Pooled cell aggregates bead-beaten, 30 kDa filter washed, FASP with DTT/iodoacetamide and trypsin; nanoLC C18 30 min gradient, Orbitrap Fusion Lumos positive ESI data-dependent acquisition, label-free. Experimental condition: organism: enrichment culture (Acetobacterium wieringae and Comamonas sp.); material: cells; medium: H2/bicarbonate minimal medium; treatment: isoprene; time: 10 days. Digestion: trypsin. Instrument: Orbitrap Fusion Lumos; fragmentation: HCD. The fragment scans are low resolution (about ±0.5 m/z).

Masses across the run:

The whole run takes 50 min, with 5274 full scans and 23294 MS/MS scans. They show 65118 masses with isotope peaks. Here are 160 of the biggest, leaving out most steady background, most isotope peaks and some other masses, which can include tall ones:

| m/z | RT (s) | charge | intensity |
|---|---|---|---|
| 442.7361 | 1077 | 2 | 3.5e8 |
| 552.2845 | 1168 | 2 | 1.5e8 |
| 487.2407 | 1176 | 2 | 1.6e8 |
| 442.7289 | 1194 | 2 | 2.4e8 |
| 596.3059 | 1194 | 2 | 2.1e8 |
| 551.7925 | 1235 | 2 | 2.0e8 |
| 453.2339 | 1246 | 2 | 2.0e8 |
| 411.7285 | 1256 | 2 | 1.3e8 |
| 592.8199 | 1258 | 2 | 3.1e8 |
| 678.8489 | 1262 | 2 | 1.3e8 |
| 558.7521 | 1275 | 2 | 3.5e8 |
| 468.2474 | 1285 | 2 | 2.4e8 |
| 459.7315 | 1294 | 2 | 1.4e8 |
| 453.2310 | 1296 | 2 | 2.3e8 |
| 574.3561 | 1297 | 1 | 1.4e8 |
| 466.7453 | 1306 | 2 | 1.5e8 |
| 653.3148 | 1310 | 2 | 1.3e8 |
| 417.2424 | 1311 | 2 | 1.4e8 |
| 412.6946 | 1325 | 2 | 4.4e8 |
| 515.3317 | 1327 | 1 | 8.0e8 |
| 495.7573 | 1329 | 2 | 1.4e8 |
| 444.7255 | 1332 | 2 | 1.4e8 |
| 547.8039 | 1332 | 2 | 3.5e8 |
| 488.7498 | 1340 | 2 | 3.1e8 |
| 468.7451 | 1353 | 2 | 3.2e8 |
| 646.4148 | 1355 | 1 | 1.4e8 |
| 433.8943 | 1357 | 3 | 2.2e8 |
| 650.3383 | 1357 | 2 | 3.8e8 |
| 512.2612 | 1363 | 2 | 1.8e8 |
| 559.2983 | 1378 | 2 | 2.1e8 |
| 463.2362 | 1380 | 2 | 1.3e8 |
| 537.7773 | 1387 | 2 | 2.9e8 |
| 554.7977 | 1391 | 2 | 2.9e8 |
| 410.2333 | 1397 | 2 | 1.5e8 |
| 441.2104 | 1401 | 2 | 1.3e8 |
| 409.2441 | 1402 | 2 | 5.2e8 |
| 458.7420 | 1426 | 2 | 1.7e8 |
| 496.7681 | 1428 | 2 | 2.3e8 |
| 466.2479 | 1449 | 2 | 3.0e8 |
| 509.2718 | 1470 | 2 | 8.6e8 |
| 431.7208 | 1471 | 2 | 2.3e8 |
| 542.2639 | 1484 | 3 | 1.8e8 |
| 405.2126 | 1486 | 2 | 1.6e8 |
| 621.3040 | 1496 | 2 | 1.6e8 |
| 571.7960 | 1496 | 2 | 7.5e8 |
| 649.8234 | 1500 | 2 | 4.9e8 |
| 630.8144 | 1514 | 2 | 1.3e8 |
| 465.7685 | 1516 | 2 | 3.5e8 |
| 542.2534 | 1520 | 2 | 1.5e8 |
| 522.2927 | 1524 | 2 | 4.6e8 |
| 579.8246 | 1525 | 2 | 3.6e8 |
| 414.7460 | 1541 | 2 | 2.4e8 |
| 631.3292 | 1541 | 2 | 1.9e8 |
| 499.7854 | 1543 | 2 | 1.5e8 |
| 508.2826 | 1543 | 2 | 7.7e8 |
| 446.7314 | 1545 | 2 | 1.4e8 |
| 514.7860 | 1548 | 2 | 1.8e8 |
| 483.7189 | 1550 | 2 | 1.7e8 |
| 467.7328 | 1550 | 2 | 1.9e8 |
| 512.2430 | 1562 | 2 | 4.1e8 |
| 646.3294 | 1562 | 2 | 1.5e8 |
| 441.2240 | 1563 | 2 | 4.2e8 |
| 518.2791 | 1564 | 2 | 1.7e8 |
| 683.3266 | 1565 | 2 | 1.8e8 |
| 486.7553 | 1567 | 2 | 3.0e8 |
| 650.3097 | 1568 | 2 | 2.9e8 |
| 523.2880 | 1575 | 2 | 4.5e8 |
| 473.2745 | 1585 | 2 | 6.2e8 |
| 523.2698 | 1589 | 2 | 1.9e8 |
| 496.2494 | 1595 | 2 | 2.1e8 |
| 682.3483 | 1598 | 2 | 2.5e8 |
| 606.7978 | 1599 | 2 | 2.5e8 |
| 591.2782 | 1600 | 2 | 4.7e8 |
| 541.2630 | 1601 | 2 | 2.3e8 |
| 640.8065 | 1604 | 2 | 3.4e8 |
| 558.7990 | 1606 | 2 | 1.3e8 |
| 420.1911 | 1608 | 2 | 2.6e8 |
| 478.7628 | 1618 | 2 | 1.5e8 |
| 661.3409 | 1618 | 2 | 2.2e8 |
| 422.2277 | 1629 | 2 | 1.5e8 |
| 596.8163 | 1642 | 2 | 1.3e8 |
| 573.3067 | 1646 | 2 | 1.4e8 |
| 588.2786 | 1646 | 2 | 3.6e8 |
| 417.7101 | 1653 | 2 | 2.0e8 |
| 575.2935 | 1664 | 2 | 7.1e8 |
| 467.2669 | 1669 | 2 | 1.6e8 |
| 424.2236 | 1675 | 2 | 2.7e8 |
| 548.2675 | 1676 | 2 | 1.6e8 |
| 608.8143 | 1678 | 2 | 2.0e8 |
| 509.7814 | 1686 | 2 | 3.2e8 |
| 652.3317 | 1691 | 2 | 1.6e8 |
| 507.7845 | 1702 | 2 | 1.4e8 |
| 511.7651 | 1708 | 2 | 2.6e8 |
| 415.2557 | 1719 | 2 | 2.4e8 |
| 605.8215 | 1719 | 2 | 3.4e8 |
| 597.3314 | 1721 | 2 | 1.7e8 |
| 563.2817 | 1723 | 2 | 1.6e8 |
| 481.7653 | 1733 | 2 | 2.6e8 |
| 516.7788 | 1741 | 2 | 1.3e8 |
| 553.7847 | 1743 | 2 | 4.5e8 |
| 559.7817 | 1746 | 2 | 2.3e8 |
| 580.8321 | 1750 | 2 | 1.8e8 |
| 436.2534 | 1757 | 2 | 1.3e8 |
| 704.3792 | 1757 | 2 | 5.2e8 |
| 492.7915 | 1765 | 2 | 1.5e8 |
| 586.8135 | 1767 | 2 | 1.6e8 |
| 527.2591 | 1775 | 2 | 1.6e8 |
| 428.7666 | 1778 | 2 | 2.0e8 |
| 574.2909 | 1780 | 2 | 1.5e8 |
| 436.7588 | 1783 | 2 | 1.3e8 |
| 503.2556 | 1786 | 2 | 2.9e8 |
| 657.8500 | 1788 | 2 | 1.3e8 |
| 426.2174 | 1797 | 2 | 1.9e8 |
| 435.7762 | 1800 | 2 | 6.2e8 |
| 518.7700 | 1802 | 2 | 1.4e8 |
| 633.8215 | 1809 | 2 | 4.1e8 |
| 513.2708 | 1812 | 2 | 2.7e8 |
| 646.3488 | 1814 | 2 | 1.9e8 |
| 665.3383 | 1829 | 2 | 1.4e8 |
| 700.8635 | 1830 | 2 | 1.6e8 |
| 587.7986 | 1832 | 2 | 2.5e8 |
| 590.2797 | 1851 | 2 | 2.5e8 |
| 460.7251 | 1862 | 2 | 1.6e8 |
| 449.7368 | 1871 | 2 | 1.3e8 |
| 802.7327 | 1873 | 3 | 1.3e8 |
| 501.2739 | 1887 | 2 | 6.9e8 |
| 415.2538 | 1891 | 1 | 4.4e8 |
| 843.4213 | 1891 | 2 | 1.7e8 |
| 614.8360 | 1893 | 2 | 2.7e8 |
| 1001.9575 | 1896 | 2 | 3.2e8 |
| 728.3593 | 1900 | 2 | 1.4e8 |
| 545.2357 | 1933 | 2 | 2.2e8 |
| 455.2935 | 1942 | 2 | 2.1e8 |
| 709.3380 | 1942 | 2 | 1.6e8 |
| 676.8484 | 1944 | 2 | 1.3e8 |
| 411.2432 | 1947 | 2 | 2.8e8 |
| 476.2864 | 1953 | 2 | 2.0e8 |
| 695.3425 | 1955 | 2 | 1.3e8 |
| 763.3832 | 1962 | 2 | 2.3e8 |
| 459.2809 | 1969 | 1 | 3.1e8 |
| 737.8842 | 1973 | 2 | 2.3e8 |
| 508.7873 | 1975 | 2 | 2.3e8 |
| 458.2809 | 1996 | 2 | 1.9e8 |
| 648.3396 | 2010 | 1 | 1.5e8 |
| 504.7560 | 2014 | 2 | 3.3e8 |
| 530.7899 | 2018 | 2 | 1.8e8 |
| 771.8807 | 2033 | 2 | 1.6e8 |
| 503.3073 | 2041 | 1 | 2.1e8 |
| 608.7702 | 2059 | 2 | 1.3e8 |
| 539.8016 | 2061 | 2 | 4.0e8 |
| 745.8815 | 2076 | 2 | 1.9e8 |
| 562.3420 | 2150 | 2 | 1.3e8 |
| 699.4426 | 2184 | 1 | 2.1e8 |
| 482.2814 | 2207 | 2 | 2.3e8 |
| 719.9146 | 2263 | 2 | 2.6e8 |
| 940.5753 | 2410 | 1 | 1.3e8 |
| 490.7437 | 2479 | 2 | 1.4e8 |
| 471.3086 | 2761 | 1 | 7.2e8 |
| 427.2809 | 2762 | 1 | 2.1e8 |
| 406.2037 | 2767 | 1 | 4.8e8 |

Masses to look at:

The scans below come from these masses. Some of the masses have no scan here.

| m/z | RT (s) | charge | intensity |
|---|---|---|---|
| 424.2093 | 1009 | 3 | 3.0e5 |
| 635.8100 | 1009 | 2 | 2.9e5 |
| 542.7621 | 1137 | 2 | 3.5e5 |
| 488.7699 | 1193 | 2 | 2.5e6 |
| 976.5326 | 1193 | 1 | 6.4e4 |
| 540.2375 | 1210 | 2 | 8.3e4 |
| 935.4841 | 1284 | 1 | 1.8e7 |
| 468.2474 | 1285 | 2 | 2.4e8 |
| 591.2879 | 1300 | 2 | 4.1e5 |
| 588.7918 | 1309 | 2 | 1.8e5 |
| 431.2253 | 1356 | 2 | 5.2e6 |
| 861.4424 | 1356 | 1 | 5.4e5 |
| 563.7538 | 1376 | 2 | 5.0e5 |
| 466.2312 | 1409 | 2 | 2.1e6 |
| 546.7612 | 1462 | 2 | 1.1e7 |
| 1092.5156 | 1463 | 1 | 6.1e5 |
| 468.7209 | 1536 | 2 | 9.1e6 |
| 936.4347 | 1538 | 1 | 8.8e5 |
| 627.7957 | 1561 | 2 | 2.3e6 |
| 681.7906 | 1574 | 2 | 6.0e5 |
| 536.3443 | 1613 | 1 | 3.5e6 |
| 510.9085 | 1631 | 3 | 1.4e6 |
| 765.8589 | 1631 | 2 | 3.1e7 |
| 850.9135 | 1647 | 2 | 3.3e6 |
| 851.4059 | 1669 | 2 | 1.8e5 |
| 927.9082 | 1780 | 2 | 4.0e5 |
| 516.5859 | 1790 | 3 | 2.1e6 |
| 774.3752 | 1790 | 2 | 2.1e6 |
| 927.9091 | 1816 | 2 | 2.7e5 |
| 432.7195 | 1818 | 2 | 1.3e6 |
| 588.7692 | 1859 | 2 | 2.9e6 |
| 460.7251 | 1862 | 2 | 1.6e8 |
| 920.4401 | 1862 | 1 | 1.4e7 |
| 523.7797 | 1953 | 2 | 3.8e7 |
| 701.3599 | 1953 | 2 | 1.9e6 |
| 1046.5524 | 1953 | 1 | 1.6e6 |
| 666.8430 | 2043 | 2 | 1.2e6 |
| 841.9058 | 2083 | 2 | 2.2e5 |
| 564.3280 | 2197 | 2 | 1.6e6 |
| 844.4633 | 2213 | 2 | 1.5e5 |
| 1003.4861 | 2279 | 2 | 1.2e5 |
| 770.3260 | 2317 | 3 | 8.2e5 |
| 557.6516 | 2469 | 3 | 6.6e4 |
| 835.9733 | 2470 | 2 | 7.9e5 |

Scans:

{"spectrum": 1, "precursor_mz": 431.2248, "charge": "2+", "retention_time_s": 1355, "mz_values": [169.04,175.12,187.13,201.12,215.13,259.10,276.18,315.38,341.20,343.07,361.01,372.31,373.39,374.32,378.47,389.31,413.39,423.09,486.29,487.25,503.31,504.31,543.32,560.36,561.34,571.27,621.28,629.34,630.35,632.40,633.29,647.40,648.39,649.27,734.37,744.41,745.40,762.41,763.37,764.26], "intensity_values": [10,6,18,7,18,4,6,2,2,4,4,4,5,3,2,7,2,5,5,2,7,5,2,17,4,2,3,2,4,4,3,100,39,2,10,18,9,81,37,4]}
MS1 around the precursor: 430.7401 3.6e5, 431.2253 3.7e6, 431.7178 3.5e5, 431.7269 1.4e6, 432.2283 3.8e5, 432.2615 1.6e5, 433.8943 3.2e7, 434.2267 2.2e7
Fragment matches: 175.12 (y1+), 187.13 (a2+), 215.13 (b2+), 259.10 (y2-NH3+), 276.18 (y2+), 341.20 (b4-H2O+), 372.31 (y3-NH3+), 389.31 (y3+), 486.29 (y4-NH3+), 503.31 (y4+), 543.32 (y5-NH3+), 560.36 (y5+), 561.34 (y5+ isotope), 629.34 (y6-H2O+), 630.35 (y6-NH3+), 647.40 (y6+), 648.39 (y6+ isotope), 744.41 (y7-H2O+), 762.41 (y7+), 763.37 (y7+ isotope)
ID: VDSGNLTR (confidence 0.99)

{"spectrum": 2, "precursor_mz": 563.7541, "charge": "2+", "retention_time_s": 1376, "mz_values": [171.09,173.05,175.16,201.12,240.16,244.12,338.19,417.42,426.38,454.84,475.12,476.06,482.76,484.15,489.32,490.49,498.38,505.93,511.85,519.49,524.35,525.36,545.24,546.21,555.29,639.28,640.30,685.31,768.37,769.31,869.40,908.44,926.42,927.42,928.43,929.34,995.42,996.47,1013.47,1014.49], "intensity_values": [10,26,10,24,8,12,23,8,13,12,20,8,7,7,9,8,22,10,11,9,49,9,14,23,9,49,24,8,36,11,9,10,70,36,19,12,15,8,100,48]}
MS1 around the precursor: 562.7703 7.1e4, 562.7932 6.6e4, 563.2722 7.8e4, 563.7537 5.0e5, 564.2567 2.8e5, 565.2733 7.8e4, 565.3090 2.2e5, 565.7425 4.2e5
Fragment matches: 173.05 (a2+), 175.16 (y1+), 201.12 (b2+), 240.16 (b3-H2O+), 338.19 (y2+), 426.38 (y7-H2O++), 454.84 (y8-H2O++), 498.38 (y9-H2O++), 524.35 (y4+), 525.36 (y4+ isotope), 639.28 (y5+), 640.30 (y5+ isotope), 768.37 (y6+), 769.31 (y6+ isotope), 869.40 (y7+), 908.44 (y8-H2O+), 926.42 (y8+), 927.42 (y8+ isotope), 995.42 (y9-H2O+), 1013.47 (y9+), 1014.49 (y9+ isotope)
ID: ISGTEN[Deamidated]GEYR (confidence 0.98)

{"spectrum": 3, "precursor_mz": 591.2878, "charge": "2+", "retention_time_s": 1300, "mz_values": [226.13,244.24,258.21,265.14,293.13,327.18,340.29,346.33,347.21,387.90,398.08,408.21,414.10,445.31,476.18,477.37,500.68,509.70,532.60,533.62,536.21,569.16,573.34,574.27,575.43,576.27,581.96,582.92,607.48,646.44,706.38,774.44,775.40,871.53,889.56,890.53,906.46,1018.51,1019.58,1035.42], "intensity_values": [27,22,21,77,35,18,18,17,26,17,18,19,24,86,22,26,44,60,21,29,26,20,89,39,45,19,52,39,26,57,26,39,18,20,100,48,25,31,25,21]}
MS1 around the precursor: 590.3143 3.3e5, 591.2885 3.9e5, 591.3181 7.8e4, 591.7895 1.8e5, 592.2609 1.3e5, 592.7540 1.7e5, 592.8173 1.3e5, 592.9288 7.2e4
Fragment matches: 258.21 (y2-H2O+), 265.14 (a2+), 293.13 (b2+), 347.21 (y3+), 387.90 (y7++), 408.21 (b3+), 445.31 (y8++), 476.18 (y4+), 509.70 (y9++), 536.21 (b4+), 575.43 (y5+), 576.27 (y5+ isotope), 646.44 (y6+), 706.38 (b6+), 774.44 (y7+), 775.40 (y7+ isotope), 871.53 (y8-H2O+), 889.56 (y8+), 890.53 (y8+ isotope), 906.46 (b8+), 1018.51 (y9+), 1019.58 (y9+ isotope), 1035.42 (b9+)
ID: YEDKAVEAEK (confidence 0.99)

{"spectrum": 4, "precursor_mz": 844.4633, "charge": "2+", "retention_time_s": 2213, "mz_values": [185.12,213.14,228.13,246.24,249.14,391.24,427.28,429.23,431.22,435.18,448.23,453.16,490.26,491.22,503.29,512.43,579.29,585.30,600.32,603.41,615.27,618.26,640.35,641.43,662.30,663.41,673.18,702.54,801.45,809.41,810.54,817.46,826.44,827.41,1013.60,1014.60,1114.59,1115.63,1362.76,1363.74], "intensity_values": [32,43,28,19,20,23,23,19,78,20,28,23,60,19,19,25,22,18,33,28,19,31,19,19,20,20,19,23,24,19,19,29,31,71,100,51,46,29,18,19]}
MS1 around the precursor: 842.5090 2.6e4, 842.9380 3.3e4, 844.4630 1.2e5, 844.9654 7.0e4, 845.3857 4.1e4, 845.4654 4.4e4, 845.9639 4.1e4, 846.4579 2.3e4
Fragment matches: 185.12 (a2+), 213.14 (b2+), 228.13 (y2-H2O+), 246.24 (y2+), 427.28 (b4+), 490.26 (y4+), 491.22 (y4+ isotope), 585.30 (y5-H2O+), 603.41 (y5+), 702.54 (y6+), 817.46 (y7+), 1013.60 (y9+), 1014.60 (y9+ isotope), 1114.59 (y10+), 1115.63 (y10+ isotope), 1362.76 (y12+), 1363.74 (y12+ isotope)
ID: VLLTM[Oxidation]TPVDVIN[Deamidated]EVK (confidence 0.95)

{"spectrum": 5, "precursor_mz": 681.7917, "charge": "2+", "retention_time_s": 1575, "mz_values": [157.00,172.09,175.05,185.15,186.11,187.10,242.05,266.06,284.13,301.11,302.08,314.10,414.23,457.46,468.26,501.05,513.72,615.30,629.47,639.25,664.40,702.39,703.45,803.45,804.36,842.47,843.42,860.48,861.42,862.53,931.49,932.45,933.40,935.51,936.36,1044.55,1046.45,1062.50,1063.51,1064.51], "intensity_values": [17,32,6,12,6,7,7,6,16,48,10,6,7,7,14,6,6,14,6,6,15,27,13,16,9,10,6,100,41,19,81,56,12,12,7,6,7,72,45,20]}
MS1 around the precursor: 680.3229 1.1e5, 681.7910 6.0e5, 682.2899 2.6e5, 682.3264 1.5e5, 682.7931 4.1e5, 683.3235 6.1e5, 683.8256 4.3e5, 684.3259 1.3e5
Fragment matches: 172.09 (b2+), 175.05 (y1+), 284.13 (b3-NH3+), 301.11 (b3+), 414.23 (b4-H2O+), 615.30 (y5+), 702.39 (y6+), 703.45 (y6+ isotope), 803.45 (y7+), 804.36 (y7+ isotope), 842.47 (y8-H2O+), 860.48 (y8+), 861.42 (y8+ isotope), 931.49 (y9+), 932.45 (y9+ isotope), 1044.55 (y10-H2O+), 1062.50 (y10+), 1063.51 (y10+ isotope)
ID: NGEMAGTSGYGYR (confidence 0.99)

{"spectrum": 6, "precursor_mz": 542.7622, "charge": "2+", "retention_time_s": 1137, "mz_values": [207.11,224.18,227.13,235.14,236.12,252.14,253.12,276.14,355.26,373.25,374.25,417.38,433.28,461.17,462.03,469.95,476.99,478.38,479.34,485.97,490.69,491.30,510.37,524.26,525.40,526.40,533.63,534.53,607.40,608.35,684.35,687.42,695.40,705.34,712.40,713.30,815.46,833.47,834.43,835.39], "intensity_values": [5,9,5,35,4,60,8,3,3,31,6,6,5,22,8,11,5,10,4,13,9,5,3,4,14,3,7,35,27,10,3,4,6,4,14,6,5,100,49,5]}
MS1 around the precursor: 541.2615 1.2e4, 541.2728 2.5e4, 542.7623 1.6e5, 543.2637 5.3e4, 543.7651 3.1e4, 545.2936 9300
Fragment matches: 224.18 (a2+), 235.14 (b2-NH3+), 252.14 (b2+), 276.14 (y2+), 355.26 (y3-H2O+), 373.25 (y3+), 374.25 (y3+ isotope), 417.38 (y7++), 461.17 (b4-NH3+), 462.03 (b4-NH3+ isotope), 469.95 (b8++), 478.38 (b4+), 479.34 (b4+ isotope), 485.97 (y8++), 510.37 (y4+), 607.40 (y5+), 608.35 (y5+ isotope), 684.35 (a6+), 695.40 (b6-NH3+), 712.40 (b6+), 713.30 (b6+ isotope), 815.46 (y7-H2O+), 833.47 (y7+), 834.43 (y7+ isotope)
ID: NHPEPHPEK (confidence 0.99)

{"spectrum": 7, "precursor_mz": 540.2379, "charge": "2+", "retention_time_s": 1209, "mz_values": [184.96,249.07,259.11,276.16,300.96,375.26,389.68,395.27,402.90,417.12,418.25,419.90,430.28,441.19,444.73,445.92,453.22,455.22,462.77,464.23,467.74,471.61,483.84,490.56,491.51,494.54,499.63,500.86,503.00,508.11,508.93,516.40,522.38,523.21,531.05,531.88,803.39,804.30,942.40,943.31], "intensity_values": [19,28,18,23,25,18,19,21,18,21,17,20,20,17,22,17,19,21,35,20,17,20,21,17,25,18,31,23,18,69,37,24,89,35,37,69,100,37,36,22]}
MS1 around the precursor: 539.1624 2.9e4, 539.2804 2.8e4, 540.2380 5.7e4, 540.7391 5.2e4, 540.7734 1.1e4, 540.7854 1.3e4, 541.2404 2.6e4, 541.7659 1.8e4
Fragment matches: 249.07 (a2+), 259.11 (b2-H2O+ or y2-NH3+), 276.16 (y2+), 375.26 (y3+), 531.05 (prec-H2O++), 803.39 (y7+)
ID: M[Oxidation]EGENQVEK (confidence 0.80)

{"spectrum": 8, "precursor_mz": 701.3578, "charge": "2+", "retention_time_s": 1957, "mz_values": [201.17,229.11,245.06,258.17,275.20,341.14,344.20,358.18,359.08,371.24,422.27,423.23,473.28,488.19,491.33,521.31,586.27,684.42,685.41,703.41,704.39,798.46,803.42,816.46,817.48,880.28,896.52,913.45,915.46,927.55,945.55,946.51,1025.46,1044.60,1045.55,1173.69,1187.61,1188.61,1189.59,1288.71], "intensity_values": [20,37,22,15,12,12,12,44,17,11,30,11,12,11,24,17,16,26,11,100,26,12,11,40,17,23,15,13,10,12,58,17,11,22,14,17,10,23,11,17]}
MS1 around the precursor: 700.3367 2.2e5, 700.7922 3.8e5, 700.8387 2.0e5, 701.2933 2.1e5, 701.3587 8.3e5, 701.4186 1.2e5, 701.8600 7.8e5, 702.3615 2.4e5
Fragment matches: 201.17 (a2+), 229.11 (b2+), 341.14 (b3-NH3+), 358.18 (b3+), 473.28 (y5-H2O+ or y9++), 491.33 (y5+), 586.27 (b5+), 703.41 (y7+), 704.39 (y7+ isotope), 798.46 (y8-H2O+), 816.46 (y8+), 817.48 (y8+ isotope), 927.55 (y9-H2O+), 945.55 (y9+), 946.51 (y9+ isotope), 1044.60 (y10+), 1045.55 (y10+ isotope), 1173.69 (y11+), 1288.71 (y12+)
ID: IDEVELPDGSLSK (confidence 0.99)

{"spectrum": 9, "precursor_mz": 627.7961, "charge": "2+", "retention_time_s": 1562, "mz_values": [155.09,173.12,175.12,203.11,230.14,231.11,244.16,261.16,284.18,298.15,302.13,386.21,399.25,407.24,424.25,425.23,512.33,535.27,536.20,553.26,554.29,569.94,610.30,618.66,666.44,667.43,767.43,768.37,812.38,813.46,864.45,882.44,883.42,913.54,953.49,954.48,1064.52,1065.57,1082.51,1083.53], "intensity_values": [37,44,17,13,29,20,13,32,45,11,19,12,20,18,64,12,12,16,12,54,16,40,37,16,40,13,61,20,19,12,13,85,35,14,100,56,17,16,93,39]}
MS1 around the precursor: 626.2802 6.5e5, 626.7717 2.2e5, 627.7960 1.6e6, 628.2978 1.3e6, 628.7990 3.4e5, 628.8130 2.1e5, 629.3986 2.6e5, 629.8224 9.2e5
Fragment matches: 155.09 (b2-H2O+), 173.12 (b2+), 244.16 (y2-NH3+), 261.16 (y2+), 284.18 (b3-H2O+), 302.13 (b3+), 407.24 (y3-NH3+), 424.25 (y3+), 425.23 (y3+ isotope), 535.27 (y4-H2O+), 553.26 (y4+), 554.29 (y4+ isotope), 618.66 (prec-H2O++), 666.44 (y5+), 667.43 (y5+ isotope), 767.43 (y6+), 768.37 (y6+ isotope), 864.45 (y7-H2O+), 882.44 (y7+), 883.42 (y7+ isotope), 953.49 (y8+), 954.48 (y8+ isotope), 1064.52 (y9-H2O+), 1082.51 (y9+), 1083.53 (y9+ isotope)
ID: ATEADTLEYNK (confidence 0.99)

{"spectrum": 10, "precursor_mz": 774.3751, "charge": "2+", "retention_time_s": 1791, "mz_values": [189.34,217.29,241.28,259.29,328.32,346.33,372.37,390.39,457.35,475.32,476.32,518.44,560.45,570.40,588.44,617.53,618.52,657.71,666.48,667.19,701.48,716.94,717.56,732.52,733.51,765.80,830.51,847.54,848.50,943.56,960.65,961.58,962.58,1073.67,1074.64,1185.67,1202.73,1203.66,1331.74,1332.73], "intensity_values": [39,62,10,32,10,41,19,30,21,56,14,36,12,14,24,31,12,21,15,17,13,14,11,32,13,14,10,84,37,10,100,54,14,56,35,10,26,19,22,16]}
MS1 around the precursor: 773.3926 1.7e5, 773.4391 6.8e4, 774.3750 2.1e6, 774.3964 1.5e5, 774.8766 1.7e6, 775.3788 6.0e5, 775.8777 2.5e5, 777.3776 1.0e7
Fragment matches: 189.34 (a2+), 217.29 (b2+), 259.29 (y2-NH3+), 328.32 (b3-H2O+), 346.33 (b3+), 372.37 (y3-H2O+), 390.39 (y3+), 457.35 (b4-H2O+), 475.32 (b4+), 476.32 (b4+ isotope), 518.44 (y4+), 560.45 (a5+), 570.40 (b5-H2O+), 588.44 (b5+), 617.53 (y5+), 618.52 (y5+ isotope), 657.71 (y11-H2O++), 666.48 (y11++), 701.48 (b6+), 732.52 (y6+), 733.51 (y6+ isotope), 765.80 (prec-H2O++), 830.51 (y7-NH3+), 847.54 (y7+), 848.50 (y7+ isotope), 943.56 (y8-NH3+), 960.65 (y8+), 961.58 (y8+ isotope), 1073.67 (y9+), 1074.64 (y9+ isotope), 1185.67 (y10-NH3+), 1202.73 (y10+), 1203.66 (y10+ isotope), 1331.74 (y11+), 1332.73 (y11+ isotope)
ID: SEEELLDDVKNEK (confidence 0.99)

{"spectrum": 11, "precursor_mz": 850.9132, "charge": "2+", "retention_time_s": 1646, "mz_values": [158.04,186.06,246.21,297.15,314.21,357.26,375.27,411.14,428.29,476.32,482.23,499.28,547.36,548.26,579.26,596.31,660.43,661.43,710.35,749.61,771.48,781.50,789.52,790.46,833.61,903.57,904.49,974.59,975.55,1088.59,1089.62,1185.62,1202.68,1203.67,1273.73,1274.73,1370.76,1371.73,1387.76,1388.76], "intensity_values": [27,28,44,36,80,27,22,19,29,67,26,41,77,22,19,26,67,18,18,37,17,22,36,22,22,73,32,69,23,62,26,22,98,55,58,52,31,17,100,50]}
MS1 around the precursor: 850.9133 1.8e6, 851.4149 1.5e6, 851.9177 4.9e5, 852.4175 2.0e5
Fragment matches: 158.04 (a2+), 186.06 (b2+), 246.21 (y2+), 297.15 (b3-NH3+), 314.21 (b3+), 357.26 (y3-H2O+), 375.27 (y3+), 411.14 (b4-NH3+), 428.29 (b4+), 476.32 (y4+), 482.23 (b5-NH3+), 499.28 (b5+), 547.36 (y5+), 548.26 (y5+ isotope), 596.31 (b6-NH3+), 660.43 (y6+), 661.43 (y6+ isotope), 710.35 (b7-NH3+), 771.48 (y7-H2O+), 781.50 (b8-NH3+), 789.52 (y7+), 790.46 (y7+ isotope), 903.57 (y8+), 904.49 (y8+ isotope), 974.59 (y9+), 975.55 (y9+ isotope), 1088.59 (y10+), 1089.62 (y10+ isotope), 1185.62 (y11-NH3+), 1202.68 (y11+), 1203.67 (y11+ isotope), 1273.73 (y12+), 1274.73 (y12+ isotope), 1370.76 (y13-NH3+), 1371.73 (y13-NH3+ isotope), 1387.76 (y13+), 1388.76 (y13+ isotope)
ID: NAQNANNANELATEVK (confidence 0.99)

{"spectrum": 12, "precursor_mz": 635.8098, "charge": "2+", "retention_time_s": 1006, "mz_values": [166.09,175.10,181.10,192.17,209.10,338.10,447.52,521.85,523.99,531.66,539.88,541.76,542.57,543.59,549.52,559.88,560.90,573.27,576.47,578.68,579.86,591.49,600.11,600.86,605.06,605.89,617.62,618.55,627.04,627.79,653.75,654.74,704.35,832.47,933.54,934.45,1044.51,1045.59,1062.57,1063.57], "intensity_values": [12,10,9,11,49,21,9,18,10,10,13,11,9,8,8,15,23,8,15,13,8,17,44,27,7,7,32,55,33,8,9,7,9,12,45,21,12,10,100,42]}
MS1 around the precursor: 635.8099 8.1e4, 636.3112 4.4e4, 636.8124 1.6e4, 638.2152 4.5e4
Fragment matches: 175.10 (y1+), 181.10 (a2+), 209.10 (b2+), 338.10 (b3+), 576.47 (y5+), 591.49 (y10-H2O++), 600.11 (y10++), 627.04 (prec-H2O++), 627.79 (prec-NH3++), 704.35 (y6+), 832.47 (y7+), 933.54 (y8+), 934.45 (y8+ isotope), 1044.51 (y9-H2O+), 1045.59 (y9-H2O+ isotope), 1062.57 (y9+), 1063.57 (y9+ isotope)
ID: AHETQQESGKR (confidence 0.99)

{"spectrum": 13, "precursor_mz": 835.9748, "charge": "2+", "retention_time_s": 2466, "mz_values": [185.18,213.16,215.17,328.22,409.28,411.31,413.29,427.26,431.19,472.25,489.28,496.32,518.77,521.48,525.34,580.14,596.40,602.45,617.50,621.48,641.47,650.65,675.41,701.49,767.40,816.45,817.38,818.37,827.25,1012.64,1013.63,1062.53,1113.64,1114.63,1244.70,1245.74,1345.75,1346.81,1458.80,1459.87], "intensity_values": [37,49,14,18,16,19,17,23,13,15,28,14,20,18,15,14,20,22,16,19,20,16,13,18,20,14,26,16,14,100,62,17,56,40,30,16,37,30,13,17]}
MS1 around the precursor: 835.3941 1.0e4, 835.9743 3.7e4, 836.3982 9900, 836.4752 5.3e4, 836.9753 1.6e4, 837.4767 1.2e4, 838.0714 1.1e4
Relative to scan 4, the neutral mass is about 16.98 Da lighter. Shared peaks include that scan's b2+ and b4+. Shifted by that mass: scan 4's y12+ to 1345.75.
Fragment matches: 185.18 (a2+), 213.16 (b2+), 409.28 (b4-H2O+), 427.26 (b4+), 472.25 (y4-NH3+), 489.28 (y4+), 602.45 (y5+), 641.47 (b6-H2O+), 701.49 (y6+), 816.45 (y7+), 827.25 (prec-H2O++), 1012.64 (y9+), 1013.63 (y9+ isotope), 1113.64 (y10+), 1114.63 (y10+ isotope), 1244.70 (y11+), 1245.74 (y11+ isotope), 1345.75 (y12+), 1346.81 (y12+ isotope), 1458.80 (y13+)
ID: VLLTMTPVDVINEVK (confidence 0.99)

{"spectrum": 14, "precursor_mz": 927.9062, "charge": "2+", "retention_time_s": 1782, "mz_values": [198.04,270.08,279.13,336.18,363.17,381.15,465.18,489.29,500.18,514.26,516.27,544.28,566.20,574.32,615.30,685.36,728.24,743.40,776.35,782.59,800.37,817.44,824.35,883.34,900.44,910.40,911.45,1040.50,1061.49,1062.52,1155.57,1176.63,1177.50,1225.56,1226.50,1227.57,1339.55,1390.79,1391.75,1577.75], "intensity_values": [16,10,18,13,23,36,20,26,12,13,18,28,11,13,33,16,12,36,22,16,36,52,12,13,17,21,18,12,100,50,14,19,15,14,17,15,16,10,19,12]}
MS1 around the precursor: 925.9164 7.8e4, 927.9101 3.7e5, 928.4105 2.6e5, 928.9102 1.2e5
Fragment matches: 279.13 (b2+), 336.18 (b3+), 465.18 (b4+), 489.29 (y5+), 566.20 (b5+), 776.35 (y8+ or b7-H2O+), 1061.49 (y11+), 1062.52 (y11+ isotope), 1176.63 (y12+), 1177.50 (y12+ isotope), 1390.79 (y14+)
ID: M[Oxidation]MGETLDPSTGDDGLTAK (confidence 0.60) or MM[Oxidation]GETLDPSTGDDGLTAK (confidence 0.30)

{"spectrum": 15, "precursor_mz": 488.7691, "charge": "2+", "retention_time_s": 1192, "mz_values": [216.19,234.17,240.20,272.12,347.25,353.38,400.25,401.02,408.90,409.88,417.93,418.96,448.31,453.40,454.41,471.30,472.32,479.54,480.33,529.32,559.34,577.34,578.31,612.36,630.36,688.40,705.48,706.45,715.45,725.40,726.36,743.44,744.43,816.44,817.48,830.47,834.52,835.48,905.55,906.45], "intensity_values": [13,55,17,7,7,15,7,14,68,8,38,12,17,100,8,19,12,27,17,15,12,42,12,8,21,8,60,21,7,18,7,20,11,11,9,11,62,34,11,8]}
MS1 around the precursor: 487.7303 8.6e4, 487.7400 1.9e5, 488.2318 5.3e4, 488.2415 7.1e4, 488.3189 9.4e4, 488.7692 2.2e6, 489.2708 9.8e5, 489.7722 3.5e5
Fragment matches: 216.19 (y2-H2O+), 234.17 (y2+), 272.12 (b3+), 347.25 (y3+), 353.38 (y6++), 400.25 (b4+), 408.90 (y7-H2O++), 417.93 (y7++), 448.31 (y4+), 453.40 (y8++), 529.32 (b5+), 559.34 (y5-H2O+), 577.34 (y5+), 578.31 (y5+ isotope), 612.36 (b6-H2O+), 630.36 (b6+), 688.40 (y6-NH3+), 705.48 (y6+), 706.45 (y6+ isotope), 715.45 (a7+), 725.40 (b7-H2O+), 743.44 (b7+), 744.43 (b7+ isotope), 830.47 (b8+), 834.52 (y7+), 835.48 (y7+ isotope), 905.55 (y8+), 906.45 (y8+ isotope)
ID: AAEKETISK (confidence 0.99)

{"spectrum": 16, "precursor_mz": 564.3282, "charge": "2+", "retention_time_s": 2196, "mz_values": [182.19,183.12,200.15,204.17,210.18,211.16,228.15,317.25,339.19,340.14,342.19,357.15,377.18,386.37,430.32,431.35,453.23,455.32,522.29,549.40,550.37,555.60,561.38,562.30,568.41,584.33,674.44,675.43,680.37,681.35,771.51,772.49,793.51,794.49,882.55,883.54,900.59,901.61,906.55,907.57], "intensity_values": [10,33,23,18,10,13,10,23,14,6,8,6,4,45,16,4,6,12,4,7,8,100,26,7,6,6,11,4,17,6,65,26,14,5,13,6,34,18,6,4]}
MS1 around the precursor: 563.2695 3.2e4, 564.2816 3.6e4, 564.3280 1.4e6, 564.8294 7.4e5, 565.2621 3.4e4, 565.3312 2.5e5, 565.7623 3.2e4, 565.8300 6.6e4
Fragment matches: 200.15 (a2+), 204.17 (y2+), 210.18 (b2-H2O+), 211.16 (b2-NH3+), 228.15 (b2+), 317.25 (y3+), 339.19 (b3-H2O+), 357.15 (b3+), 386.37 (y7++), 430.32 (y4+), 431.35 (y4+ isotope), 549.40 (b5-H2O+), 550.37 (b5-NH3+), 555.60 (prec-H2O++), 561.38 (y5+), 562.30 (y5+ isotope), 674.44 (y6+), 675.43 (y6+ isotope), 680.37 (b6-H2O+), 771.51 (y7+), 772.49 (y7+ isotope), 793.51 (b7-H2O+), 882.55 (y8-H2O+), 900.59 (y8+), 901.61 (y8+ isotope), 906.55 (b8-H2O+)
ID: QVEPIMILGK (confidence 0.99)

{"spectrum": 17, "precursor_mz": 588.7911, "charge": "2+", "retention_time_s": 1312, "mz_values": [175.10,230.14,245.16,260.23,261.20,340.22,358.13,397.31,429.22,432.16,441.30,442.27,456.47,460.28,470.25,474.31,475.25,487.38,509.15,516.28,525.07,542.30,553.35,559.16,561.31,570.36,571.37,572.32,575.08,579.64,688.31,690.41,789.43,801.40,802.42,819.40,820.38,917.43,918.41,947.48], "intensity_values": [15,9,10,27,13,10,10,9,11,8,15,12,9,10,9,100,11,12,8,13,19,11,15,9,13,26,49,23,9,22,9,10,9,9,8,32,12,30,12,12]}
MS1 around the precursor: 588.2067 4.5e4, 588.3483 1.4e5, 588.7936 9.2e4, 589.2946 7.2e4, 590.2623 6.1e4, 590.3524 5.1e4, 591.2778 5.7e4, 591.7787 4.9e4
Fragment matches: 230.14 (b3+), 260.23 (y2+), 340.22 (b4-H2O+), 358.13 (b4+ or y3-NH3+), 470.25 (b5-NH3+), 474.31 (y8++), 487.38 (b5+), 525.07 (y9++), 561.31 (y5+), 690.41 (y6+), 801.40 (y7-H2O+), 819.40 (y7+), 820.38 (y7+ isotope), 917.43 (b9+), 918.41 (b9+ isotope), 947.48 (y8+)
ID: GATKEEADDIK (confidence 0.99)

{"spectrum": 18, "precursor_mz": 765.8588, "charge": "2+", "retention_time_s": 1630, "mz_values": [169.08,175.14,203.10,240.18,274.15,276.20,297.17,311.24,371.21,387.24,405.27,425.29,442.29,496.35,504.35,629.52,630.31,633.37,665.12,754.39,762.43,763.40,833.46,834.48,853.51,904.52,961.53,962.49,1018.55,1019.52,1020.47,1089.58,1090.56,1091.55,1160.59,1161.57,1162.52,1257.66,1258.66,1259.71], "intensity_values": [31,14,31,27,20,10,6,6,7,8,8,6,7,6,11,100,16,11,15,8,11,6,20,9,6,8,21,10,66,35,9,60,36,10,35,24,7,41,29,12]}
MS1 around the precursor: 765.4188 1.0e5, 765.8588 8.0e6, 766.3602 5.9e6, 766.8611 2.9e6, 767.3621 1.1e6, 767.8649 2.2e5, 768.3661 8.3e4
Fragment matches: 175.14 (a2+), 203.10 (b2+), 274.15 (b3+), 276.20 (y2+), 371.21 (b4+), 387.24 (y3-H2O+), 405.27 (y3+), 425.29 (b5-NH3+), 442.29 (b5+), 496.35 (b6-NH3+), 629.52 (y13++), 665.12 (y14++), 833.46 (y7+), 834.48 (y7+ isotope), 904.52 (y8+), 961.53 (y9+), 962.49 (y9+ isotope), 1018.55 (y10+), 1019.52 (y10+ isotope), 1089.58 (y11+), 1090.56 (y11+ isotope), 1160.59 (y12+), 1161.57 (y12+ isotope), 1257.66 (y13+), 1258.66 (y13+ isotope)
ID: MAAPAAGGAVEEAEEK (confidence 0.99)

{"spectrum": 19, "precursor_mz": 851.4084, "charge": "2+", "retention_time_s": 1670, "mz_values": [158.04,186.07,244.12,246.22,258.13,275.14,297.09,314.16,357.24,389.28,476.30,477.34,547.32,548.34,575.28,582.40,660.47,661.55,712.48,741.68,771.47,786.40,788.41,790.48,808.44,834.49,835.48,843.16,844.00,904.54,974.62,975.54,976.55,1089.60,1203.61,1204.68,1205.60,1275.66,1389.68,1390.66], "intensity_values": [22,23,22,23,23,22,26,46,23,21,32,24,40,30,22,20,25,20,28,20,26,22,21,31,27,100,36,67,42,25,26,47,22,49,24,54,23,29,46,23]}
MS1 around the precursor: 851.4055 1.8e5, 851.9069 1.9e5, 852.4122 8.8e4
Against scan 11, the neutral mass is about 0.99 Da heavier. The peaks in common include scan 11's b2+, b3+, y2+, y4+, y5+ and y6+.
Fragment matches: 158.04 (a2+), 186.07 (b2+), 246.22 (y2+), 297.09 (b3-NH3+), 314.16 (b3+), 357.24 (y3-H2O+), 476.30 (y4+), 547.32 (y5+), 660.47 (y6+), 771.47 (y7-H2O+), 904.54 (y8+), 975.54 (y9+), 976.55 (y9+ isotope), 1089.60 (y10+), 1203.61 (y11+)
ID: NAQNANNAN[Deamidated]ELATEVK (confidence 0.80) or NAQNANN[Deamidated]ANELATEVK (confidence 0.05)

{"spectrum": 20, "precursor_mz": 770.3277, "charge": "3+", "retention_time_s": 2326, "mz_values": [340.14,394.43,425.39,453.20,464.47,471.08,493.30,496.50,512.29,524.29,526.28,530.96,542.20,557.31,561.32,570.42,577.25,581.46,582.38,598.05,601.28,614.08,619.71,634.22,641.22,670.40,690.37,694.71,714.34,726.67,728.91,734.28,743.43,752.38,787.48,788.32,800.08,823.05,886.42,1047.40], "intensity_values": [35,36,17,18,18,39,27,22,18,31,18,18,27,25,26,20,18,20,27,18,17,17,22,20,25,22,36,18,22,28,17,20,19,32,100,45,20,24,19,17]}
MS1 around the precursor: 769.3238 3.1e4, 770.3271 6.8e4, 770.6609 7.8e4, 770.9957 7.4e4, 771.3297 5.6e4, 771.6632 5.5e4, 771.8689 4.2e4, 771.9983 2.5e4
Fragment matches: no assignments
ID: unidentified

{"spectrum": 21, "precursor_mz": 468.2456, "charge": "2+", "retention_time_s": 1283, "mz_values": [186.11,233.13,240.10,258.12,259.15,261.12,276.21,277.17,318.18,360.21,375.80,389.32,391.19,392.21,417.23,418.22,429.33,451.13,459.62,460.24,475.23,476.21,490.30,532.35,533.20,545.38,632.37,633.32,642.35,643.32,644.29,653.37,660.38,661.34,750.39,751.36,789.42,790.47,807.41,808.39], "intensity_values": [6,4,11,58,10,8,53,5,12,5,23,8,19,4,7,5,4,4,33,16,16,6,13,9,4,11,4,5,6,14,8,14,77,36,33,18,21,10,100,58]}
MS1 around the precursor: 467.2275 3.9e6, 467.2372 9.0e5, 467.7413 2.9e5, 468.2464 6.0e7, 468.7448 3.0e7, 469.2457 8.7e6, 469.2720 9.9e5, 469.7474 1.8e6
Fragment matches: 186.11 (b2+), 276.21 (y2+), 318.18 (y5-H2O++), 375.80 (y6++), 391.19 (y3+), 392.21 (y3+ isotope), 429.33 (b4-NH3+), 459.62 (prec-H2O++), 490.30 (y4+), 545.38 (b5+), 632.37 (a6+), 642.35 (b6-H2O+), 643.32 (b6-NH3+), 653.37 (y5+), 660.38 (b6+), 661.34 (b6+ isotope), 750.39 (y6+), 751.36 (y6+ isotope), 789.42 (b7+), 790.47 (b7+ isotope), 807.41 (y7+), 808.39 (y7+ isotope)
ID: KGPYVDEK (confidence 0.99)

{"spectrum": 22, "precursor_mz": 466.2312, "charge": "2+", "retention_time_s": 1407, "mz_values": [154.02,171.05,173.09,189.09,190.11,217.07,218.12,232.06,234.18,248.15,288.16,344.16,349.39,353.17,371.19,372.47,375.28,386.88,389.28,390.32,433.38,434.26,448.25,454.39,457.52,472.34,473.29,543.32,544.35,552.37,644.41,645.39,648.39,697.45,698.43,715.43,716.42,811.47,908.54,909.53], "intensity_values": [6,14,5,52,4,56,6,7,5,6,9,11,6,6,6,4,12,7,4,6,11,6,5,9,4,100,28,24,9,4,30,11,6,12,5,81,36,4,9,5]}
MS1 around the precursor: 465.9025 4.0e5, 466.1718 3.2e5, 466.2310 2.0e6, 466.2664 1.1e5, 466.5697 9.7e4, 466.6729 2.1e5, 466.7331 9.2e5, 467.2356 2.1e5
Fragment matches: 189.09 (a2+), 217.07 (b2+), 288.16 (b3+), 371.19 (b4-H2O+), 375.28 (y3+), 389.28 (b4+), 472.34 (y4+), 473.29 (y4+ isotope), 543.32 (y5+), 544.35 (y5+ isotope), 644.41 (y6+), 645.39 (y6+ isotope), 697.45 (y7-H2O+), 715.43 (y7+), 716.42 (y7+ isotope)
ID: SEATAPPMK (confidence 0.99)

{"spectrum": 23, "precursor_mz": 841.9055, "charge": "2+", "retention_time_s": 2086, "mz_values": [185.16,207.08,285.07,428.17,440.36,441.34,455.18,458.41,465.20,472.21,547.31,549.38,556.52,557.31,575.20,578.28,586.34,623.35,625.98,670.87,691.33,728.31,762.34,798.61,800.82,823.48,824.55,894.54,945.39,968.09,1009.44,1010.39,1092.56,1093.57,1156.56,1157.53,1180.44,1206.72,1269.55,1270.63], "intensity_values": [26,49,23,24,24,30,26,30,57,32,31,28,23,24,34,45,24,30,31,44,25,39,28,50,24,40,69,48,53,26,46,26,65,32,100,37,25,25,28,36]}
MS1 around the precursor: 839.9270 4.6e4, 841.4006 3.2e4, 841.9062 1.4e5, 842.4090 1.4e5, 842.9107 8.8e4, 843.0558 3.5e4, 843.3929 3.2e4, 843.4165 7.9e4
Fragment matches: 285.07 (a4+), 549.38 (y4+), 894.54 (y7+), 1009.44 (y8+), 1010.39 (y8+ isotope), 1156.56 (y9+), 1157.53 (y9+ isotope), 1269.55 (y10+)
ID: AVAATLFDSEENM[Oxidation]IR (confidence 0.90)

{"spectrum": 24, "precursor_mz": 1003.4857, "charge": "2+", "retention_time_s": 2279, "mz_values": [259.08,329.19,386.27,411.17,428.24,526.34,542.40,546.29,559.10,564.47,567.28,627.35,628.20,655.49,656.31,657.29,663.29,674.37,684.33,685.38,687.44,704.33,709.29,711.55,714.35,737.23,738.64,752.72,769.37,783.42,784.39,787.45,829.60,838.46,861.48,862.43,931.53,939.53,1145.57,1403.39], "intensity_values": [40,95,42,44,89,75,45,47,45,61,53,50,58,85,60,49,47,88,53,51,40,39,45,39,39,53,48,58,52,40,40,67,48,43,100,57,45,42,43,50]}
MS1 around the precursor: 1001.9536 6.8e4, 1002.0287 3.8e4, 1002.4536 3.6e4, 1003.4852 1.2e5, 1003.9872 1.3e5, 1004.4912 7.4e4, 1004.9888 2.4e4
Fragment matches: 329.19 (b3+), 428.24 (b4+), 663.29 (y6+), 674.37 (b6+), 769.37 (b7-H2O+), 787.45 (b7+), 861.48 (y8+), 862.43 (y8+ isotope), 1145.57 (b10+)
ID: TINVMDIQTEPTVVEETS (confidence 0.90)

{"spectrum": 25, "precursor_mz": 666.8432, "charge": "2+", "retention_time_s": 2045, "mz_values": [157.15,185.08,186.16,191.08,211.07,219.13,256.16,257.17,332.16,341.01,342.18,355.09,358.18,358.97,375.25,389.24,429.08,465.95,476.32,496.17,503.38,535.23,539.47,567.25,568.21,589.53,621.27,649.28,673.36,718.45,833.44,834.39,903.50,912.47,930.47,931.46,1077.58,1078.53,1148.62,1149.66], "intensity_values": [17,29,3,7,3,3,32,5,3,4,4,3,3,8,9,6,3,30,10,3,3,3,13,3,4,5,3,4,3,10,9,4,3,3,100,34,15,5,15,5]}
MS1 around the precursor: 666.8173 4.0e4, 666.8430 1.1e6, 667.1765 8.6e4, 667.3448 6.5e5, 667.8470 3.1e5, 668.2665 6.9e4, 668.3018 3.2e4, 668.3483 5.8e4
Fragment matches: 157.15 (a2+), 185.08 (b2+), 256.16 (b3+), 332.16 (y3+), 375.25 (a4+), 389.24 (y4+), 465.95 (y9++), 476.32 (y5+), 539.47 (y10++), 718.45 (y7+), 833.44 (y8+), 834.39 (y8+ isotope), 912.47 (y9-H2O+), 930.47 (y9+), 931.46 (y9+ isotope), 1077.58 (y10+), 1078.53 (y10+ isotope), 1148.62 (y11+), 1149.66 (y11+ isotope)
ID: ALAFPDELSGGQK (confidence 0.99)

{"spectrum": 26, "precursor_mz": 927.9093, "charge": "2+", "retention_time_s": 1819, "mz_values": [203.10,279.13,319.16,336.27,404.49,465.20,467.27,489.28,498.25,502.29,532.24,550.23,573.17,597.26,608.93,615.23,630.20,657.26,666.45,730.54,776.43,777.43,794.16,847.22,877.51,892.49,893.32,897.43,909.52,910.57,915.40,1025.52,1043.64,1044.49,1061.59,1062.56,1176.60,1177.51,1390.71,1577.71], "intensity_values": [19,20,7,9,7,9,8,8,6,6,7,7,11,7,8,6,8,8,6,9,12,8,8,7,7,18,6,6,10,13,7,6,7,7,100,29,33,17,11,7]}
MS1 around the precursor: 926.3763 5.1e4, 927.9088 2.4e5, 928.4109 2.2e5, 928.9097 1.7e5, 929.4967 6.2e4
Fragment matches: 279.13 (b2+), 336.27 (b3+), 465.20 (b4+), 489.28 (y5+), 776.43 (y8+), 794.16 (b7+), 877.51 (y9+), 1043.64 (y11-H2O+), 1061.59 (y11+), 1062.56 (y11+ isotope), 1176.60 (y12+), 1177.51 (y12+ isotope), 1390.71 (y14+)
ID: M[Oxidation]MGETLDPSTGDDGLTAK (confidence 0.50) or MM[Oxidation]GETLDPSTGDDGLTAK (confidence 0.50)

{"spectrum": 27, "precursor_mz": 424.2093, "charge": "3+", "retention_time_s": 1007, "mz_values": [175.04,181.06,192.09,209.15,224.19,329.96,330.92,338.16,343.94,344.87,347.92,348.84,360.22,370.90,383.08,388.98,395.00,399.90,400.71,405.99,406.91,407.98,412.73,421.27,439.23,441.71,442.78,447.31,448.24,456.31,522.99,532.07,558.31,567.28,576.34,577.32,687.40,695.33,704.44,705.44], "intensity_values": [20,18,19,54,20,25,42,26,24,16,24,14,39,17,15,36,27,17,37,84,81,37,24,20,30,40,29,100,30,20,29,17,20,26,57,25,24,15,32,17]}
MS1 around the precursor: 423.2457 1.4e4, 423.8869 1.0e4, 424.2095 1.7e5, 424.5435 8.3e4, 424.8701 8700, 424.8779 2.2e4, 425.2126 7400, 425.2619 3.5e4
The same neutral mass as scan 12, at another charge and at about the same time. The peaks in common include scan 12's b2+, b3+, y1+, y5+ and y6+.
Fragment matches: 175.04 (y1+), 181.06 (a2+ or y3++), 209.15 (b2+), 224.19 (y4++), 338.16 (b3+), 360.22 (y3+), 400.71 (y10+++), 412.73 (b7++), 421.27 (b4-H2O+), 439.23 (b4+), 447.31 (y4+), 448.24 (y4+ isotope), 456.31 (b8++), 532.07 (y9++), 558.31 (y5-H2O+), 567.28 (b5+), 576.34 (y5+), 577.32 (y5+ isotope), 687.40 (y6-NH3+), 695.33 (b6+), 704.44 (y6+), 705.44 (y6+ isotope)
ID: AHETQQESGKR (confidence 0.99)

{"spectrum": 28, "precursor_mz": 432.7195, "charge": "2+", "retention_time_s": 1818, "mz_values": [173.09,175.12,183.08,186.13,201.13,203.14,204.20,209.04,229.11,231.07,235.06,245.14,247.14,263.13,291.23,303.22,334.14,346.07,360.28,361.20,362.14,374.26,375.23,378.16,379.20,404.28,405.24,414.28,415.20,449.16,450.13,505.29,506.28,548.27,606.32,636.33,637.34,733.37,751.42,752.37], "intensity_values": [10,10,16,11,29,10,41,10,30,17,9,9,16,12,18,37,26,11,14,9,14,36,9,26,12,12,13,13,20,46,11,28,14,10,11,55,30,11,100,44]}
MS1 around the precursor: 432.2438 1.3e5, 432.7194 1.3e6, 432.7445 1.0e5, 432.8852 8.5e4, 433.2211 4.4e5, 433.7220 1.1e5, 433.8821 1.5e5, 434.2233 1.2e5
Fragment matches: 186.13 (y2-H2O+), 201.13 (a2+), 204.20 (y2+), 229.11 (b2+), 303.22 (y3+), 360.28 (b3+), 374.26 (y4+), 375.23 (y4+ isotope), 505.29 (y5+), 636.33 (y6+), 637.34 (y6+ isotope), 733.37 (y7-H2O+), 751.42 (y7+), 752.37 (y7+ isotope)
ID: IDMMAVGK (confidence 0.98)

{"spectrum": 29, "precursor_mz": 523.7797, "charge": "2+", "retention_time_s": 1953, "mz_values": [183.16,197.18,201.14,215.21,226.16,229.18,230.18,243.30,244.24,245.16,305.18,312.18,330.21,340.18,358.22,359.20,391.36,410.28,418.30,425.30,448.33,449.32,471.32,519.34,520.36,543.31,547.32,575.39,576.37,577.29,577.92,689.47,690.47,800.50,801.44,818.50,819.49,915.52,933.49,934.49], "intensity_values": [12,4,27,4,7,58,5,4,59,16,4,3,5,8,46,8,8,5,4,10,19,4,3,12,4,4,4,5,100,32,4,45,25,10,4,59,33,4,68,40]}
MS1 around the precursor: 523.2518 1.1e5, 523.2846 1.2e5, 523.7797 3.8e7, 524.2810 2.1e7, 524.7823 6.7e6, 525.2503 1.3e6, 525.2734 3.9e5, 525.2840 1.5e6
Fragment matches: 201.14 (a2+), 226.16 (y2-H2O+), 229.18 (b2+), 244.24 (y2+), 330.21 (a3+), 340.18 (b3-H2O+), 358.22 (b3+), 359.20 (b3+ isotope), 391.36 (y3+), 448.33 (y4+), 449.32 (y4+ isotope), 471.32 (b4+), 519.34 (y5+), 520.36 (y5+ isotope), 576.37 (y6+), 577.29 (y6+ isotope), 689.47 (y7+), 690.47 (y7+ isotope), 800.50 (y8-H2O+), 818.50 (y8+), 819.49 (y8+ isotope), 915.52 (y9-H2O+), 933.49 (y9+), 934.49 (y9+ isotope)
ID: LDELGAGFPK (confidence 0.99)

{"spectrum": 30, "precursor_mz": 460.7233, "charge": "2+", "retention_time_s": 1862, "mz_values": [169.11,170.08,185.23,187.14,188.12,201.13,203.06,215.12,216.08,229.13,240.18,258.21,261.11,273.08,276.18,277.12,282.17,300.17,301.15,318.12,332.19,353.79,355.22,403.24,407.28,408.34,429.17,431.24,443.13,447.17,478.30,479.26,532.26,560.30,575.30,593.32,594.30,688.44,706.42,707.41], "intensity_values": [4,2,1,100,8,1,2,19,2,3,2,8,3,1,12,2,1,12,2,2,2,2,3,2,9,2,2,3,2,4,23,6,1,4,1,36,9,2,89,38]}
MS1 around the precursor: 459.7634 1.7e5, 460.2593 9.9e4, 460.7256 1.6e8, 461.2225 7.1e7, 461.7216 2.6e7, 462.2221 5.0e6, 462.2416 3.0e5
Fragment matches: 187.14 (a2+), 215.12 (b2+), 258.21 (y2-H2O+), 276.18 (y2+), 300.17 (a3+), 403.24 (y7++), 407.28 (y3+), 408.34 (y3+ isotope), 478.30 (y4+), 479.26 (y4+ isotope), 593.32 (y5+), 594.30 (y5+ isotope), 688.44 (y6-H2O+), 706.42 (y6+), 707.41 (y6+ isotope)
ID: DVLDAMEK (confidence 0.99)

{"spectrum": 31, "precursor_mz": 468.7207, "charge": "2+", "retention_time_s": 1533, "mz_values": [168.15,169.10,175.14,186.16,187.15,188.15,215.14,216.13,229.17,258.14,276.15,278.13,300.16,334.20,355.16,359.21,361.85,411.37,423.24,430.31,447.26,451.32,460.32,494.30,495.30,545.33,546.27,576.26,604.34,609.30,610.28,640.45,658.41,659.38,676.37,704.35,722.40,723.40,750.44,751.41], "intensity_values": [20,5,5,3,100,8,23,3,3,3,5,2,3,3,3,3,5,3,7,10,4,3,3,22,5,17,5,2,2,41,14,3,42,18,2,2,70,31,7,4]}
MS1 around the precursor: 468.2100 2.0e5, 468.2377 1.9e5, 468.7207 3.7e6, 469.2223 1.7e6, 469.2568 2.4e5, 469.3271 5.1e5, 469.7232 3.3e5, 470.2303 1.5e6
Compared with scan 30, this peptide measures about 15.99 Da heavier. Shared peaks include that scan's b2+ and y2+. Shifted by that mass, divided by the ion's charge: that scan's y3+ to 423.24, y4+ to 494.30, y5+ to 609.30, y6+ to 722.40, y7++ to 411.37.
Fragment matches: 187.15 (a2+), 215.14 (b2+), 258.14 (y2-H2O+), 276.15 (y2+), 300.16 (a3+), 361.85 (y6++), 411.37 (y7++), 423.24 (y3+), 494.30 (y4+), 495.30 (y4+ isotope), 609.30 (y5+), 610.28 (y5+ isotope), 704.35 (y6-H2O+), 722.40 (y6+), 723.40 (y6+ isotope)
ID: DVLDAM[Oxidation]EK (confidence 0.99)

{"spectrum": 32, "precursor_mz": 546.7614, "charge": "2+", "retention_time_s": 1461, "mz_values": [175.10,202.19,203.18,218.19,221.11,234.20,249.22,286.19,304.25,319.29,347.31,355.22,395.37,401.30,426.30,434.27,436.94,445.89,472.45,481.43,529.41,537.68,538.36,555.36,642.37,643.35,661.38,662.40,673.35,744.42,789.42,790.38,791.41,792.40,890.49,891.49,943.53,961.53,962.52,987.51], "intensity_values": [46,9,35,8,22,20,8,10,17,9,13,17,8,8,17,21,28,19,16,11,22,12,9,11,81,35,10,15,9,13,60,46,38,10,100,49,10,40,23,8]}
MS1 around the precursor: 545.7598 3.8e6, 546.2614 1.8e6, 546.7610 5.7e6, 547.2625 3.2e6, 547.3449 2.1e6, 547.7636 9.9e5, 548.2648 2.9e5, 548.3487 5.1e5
Fragment matches: 175.10 (a2+), 203.18 (b2+), 218.19 (y2+), 286.19 (b3-H2O+), 304.25 (b3+), 355.22 (y3+), 395.37 (y7++), 426.30 (y4+), 436.94 (y8-H2O++), 445.89 (y8++), 472.45 (y9-H2O++), 481.43 (y9++), 537.68 (prec-H2O++), 555.36 (y5+), 642.37 (y6+), 643.35 (y6+ isotope), 789.42 (y7+), 890.49 (y8+), 891.49 (y8+ isotope), 943.53 (y9-H2O+), 961.53 (y9+), 962.52 (y9+ isotope)
ID: MATFSEAHAK (confidence 0.99)

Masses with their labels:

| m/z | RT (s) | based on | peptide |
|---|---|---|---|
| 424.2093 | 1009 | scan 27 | AHETQQESGKR |
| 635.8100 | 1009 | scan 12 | AHETQQESGKR |
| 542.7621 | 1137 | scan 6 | NHPEPHPEK |
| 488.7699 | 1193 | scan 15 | AAEKETISK |
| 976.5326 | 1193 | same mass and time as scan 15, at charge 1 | AAEKETISK |
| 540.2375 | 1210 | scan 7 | M[Oxidation]EGENQVEK (uncertain) |
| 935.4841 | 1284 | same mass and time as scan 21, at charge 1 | KGPYVDEK |
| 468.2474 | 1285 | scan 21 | KGPYVDEK |
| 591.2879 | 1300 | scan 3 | YEDKAVEAEK |
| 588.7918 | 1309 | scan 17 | GATKEEADDIK |
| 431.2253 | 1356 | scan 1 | VDSGNLTR |
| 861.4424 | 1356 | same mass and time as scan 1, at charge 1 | VDSGNLTR |
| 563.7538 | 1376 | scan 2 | ISGTEN[Deamidated]GEYR |
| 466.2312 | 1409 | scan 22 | SEATAPPMK |
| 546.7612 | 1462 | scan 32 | MATFSEAHAK |
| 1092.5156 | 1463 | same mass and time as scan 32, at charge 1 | MATFSEAHAK |
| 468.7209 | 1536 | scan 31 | DVLDAM[Oxidation]EK |
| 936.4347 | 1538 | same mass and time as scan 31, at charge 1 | DVLDAM[Oxidation]EK |
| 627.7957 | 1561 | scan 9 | ATEADTLEYNK |
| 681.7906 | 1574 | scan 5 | NGEMAGTSGYGYR |
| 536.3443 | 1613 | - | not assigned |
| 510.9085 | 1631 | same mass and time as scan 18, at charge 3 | MAAPAAGGAVEEAEEK |
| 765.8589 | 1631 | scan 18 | MAAPAAGGAVEEAEEK |
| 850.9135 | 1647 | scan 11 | NAQNANNANELATEVK |
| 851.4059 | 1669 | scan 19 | NAQNANNAN[Deamidated]ELATEVK (site uncertain) |
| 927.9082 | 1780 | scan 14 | M[Oxidation]MGETLDPSTGDDGLTAK (site uncertain) |
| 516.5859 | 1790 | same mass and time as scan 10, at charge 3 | SEEELLDDVKNEK |
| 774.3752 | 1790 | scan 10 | SEEELLDDVKNEK |
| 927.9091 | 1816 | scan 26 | M[Oxidation]MGETLDPSTGDDGLTAK (site uncertain) |
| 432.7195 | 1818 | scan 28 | IDMMAVGK |
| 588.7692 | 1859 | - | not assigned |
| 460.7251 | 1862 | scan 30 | DVLDAMEK |
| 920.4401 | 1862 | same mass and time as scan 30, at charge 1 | DVLDAMEK |
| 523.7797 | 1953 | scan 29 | LDELGAGFPK |
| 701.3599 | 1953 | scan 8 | IDEVELPDGSLSK |
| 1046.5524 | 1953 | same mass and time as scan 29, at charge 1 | LDELGAGFPK |
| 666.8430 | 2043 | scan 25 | ALAFPDELSGGQK |
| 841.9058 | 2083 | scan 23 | AVAATLFDSEENM[Oxidation]IR |
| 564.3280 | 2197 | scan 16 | QVEPIMILGK |
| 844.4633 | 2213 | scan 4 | VLLTM[Oxidation]TPVDVIN[Deamidated]EVK |
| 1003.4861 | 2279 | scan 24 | TINVMDIQTEPTVVEETS |
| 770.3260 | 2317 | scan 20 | not assigned |
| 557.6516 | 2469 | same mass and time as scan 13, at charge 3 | VLLTMTPVDVINEVK |
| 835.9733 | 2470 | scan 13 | VLLTMTPVDVINEVK |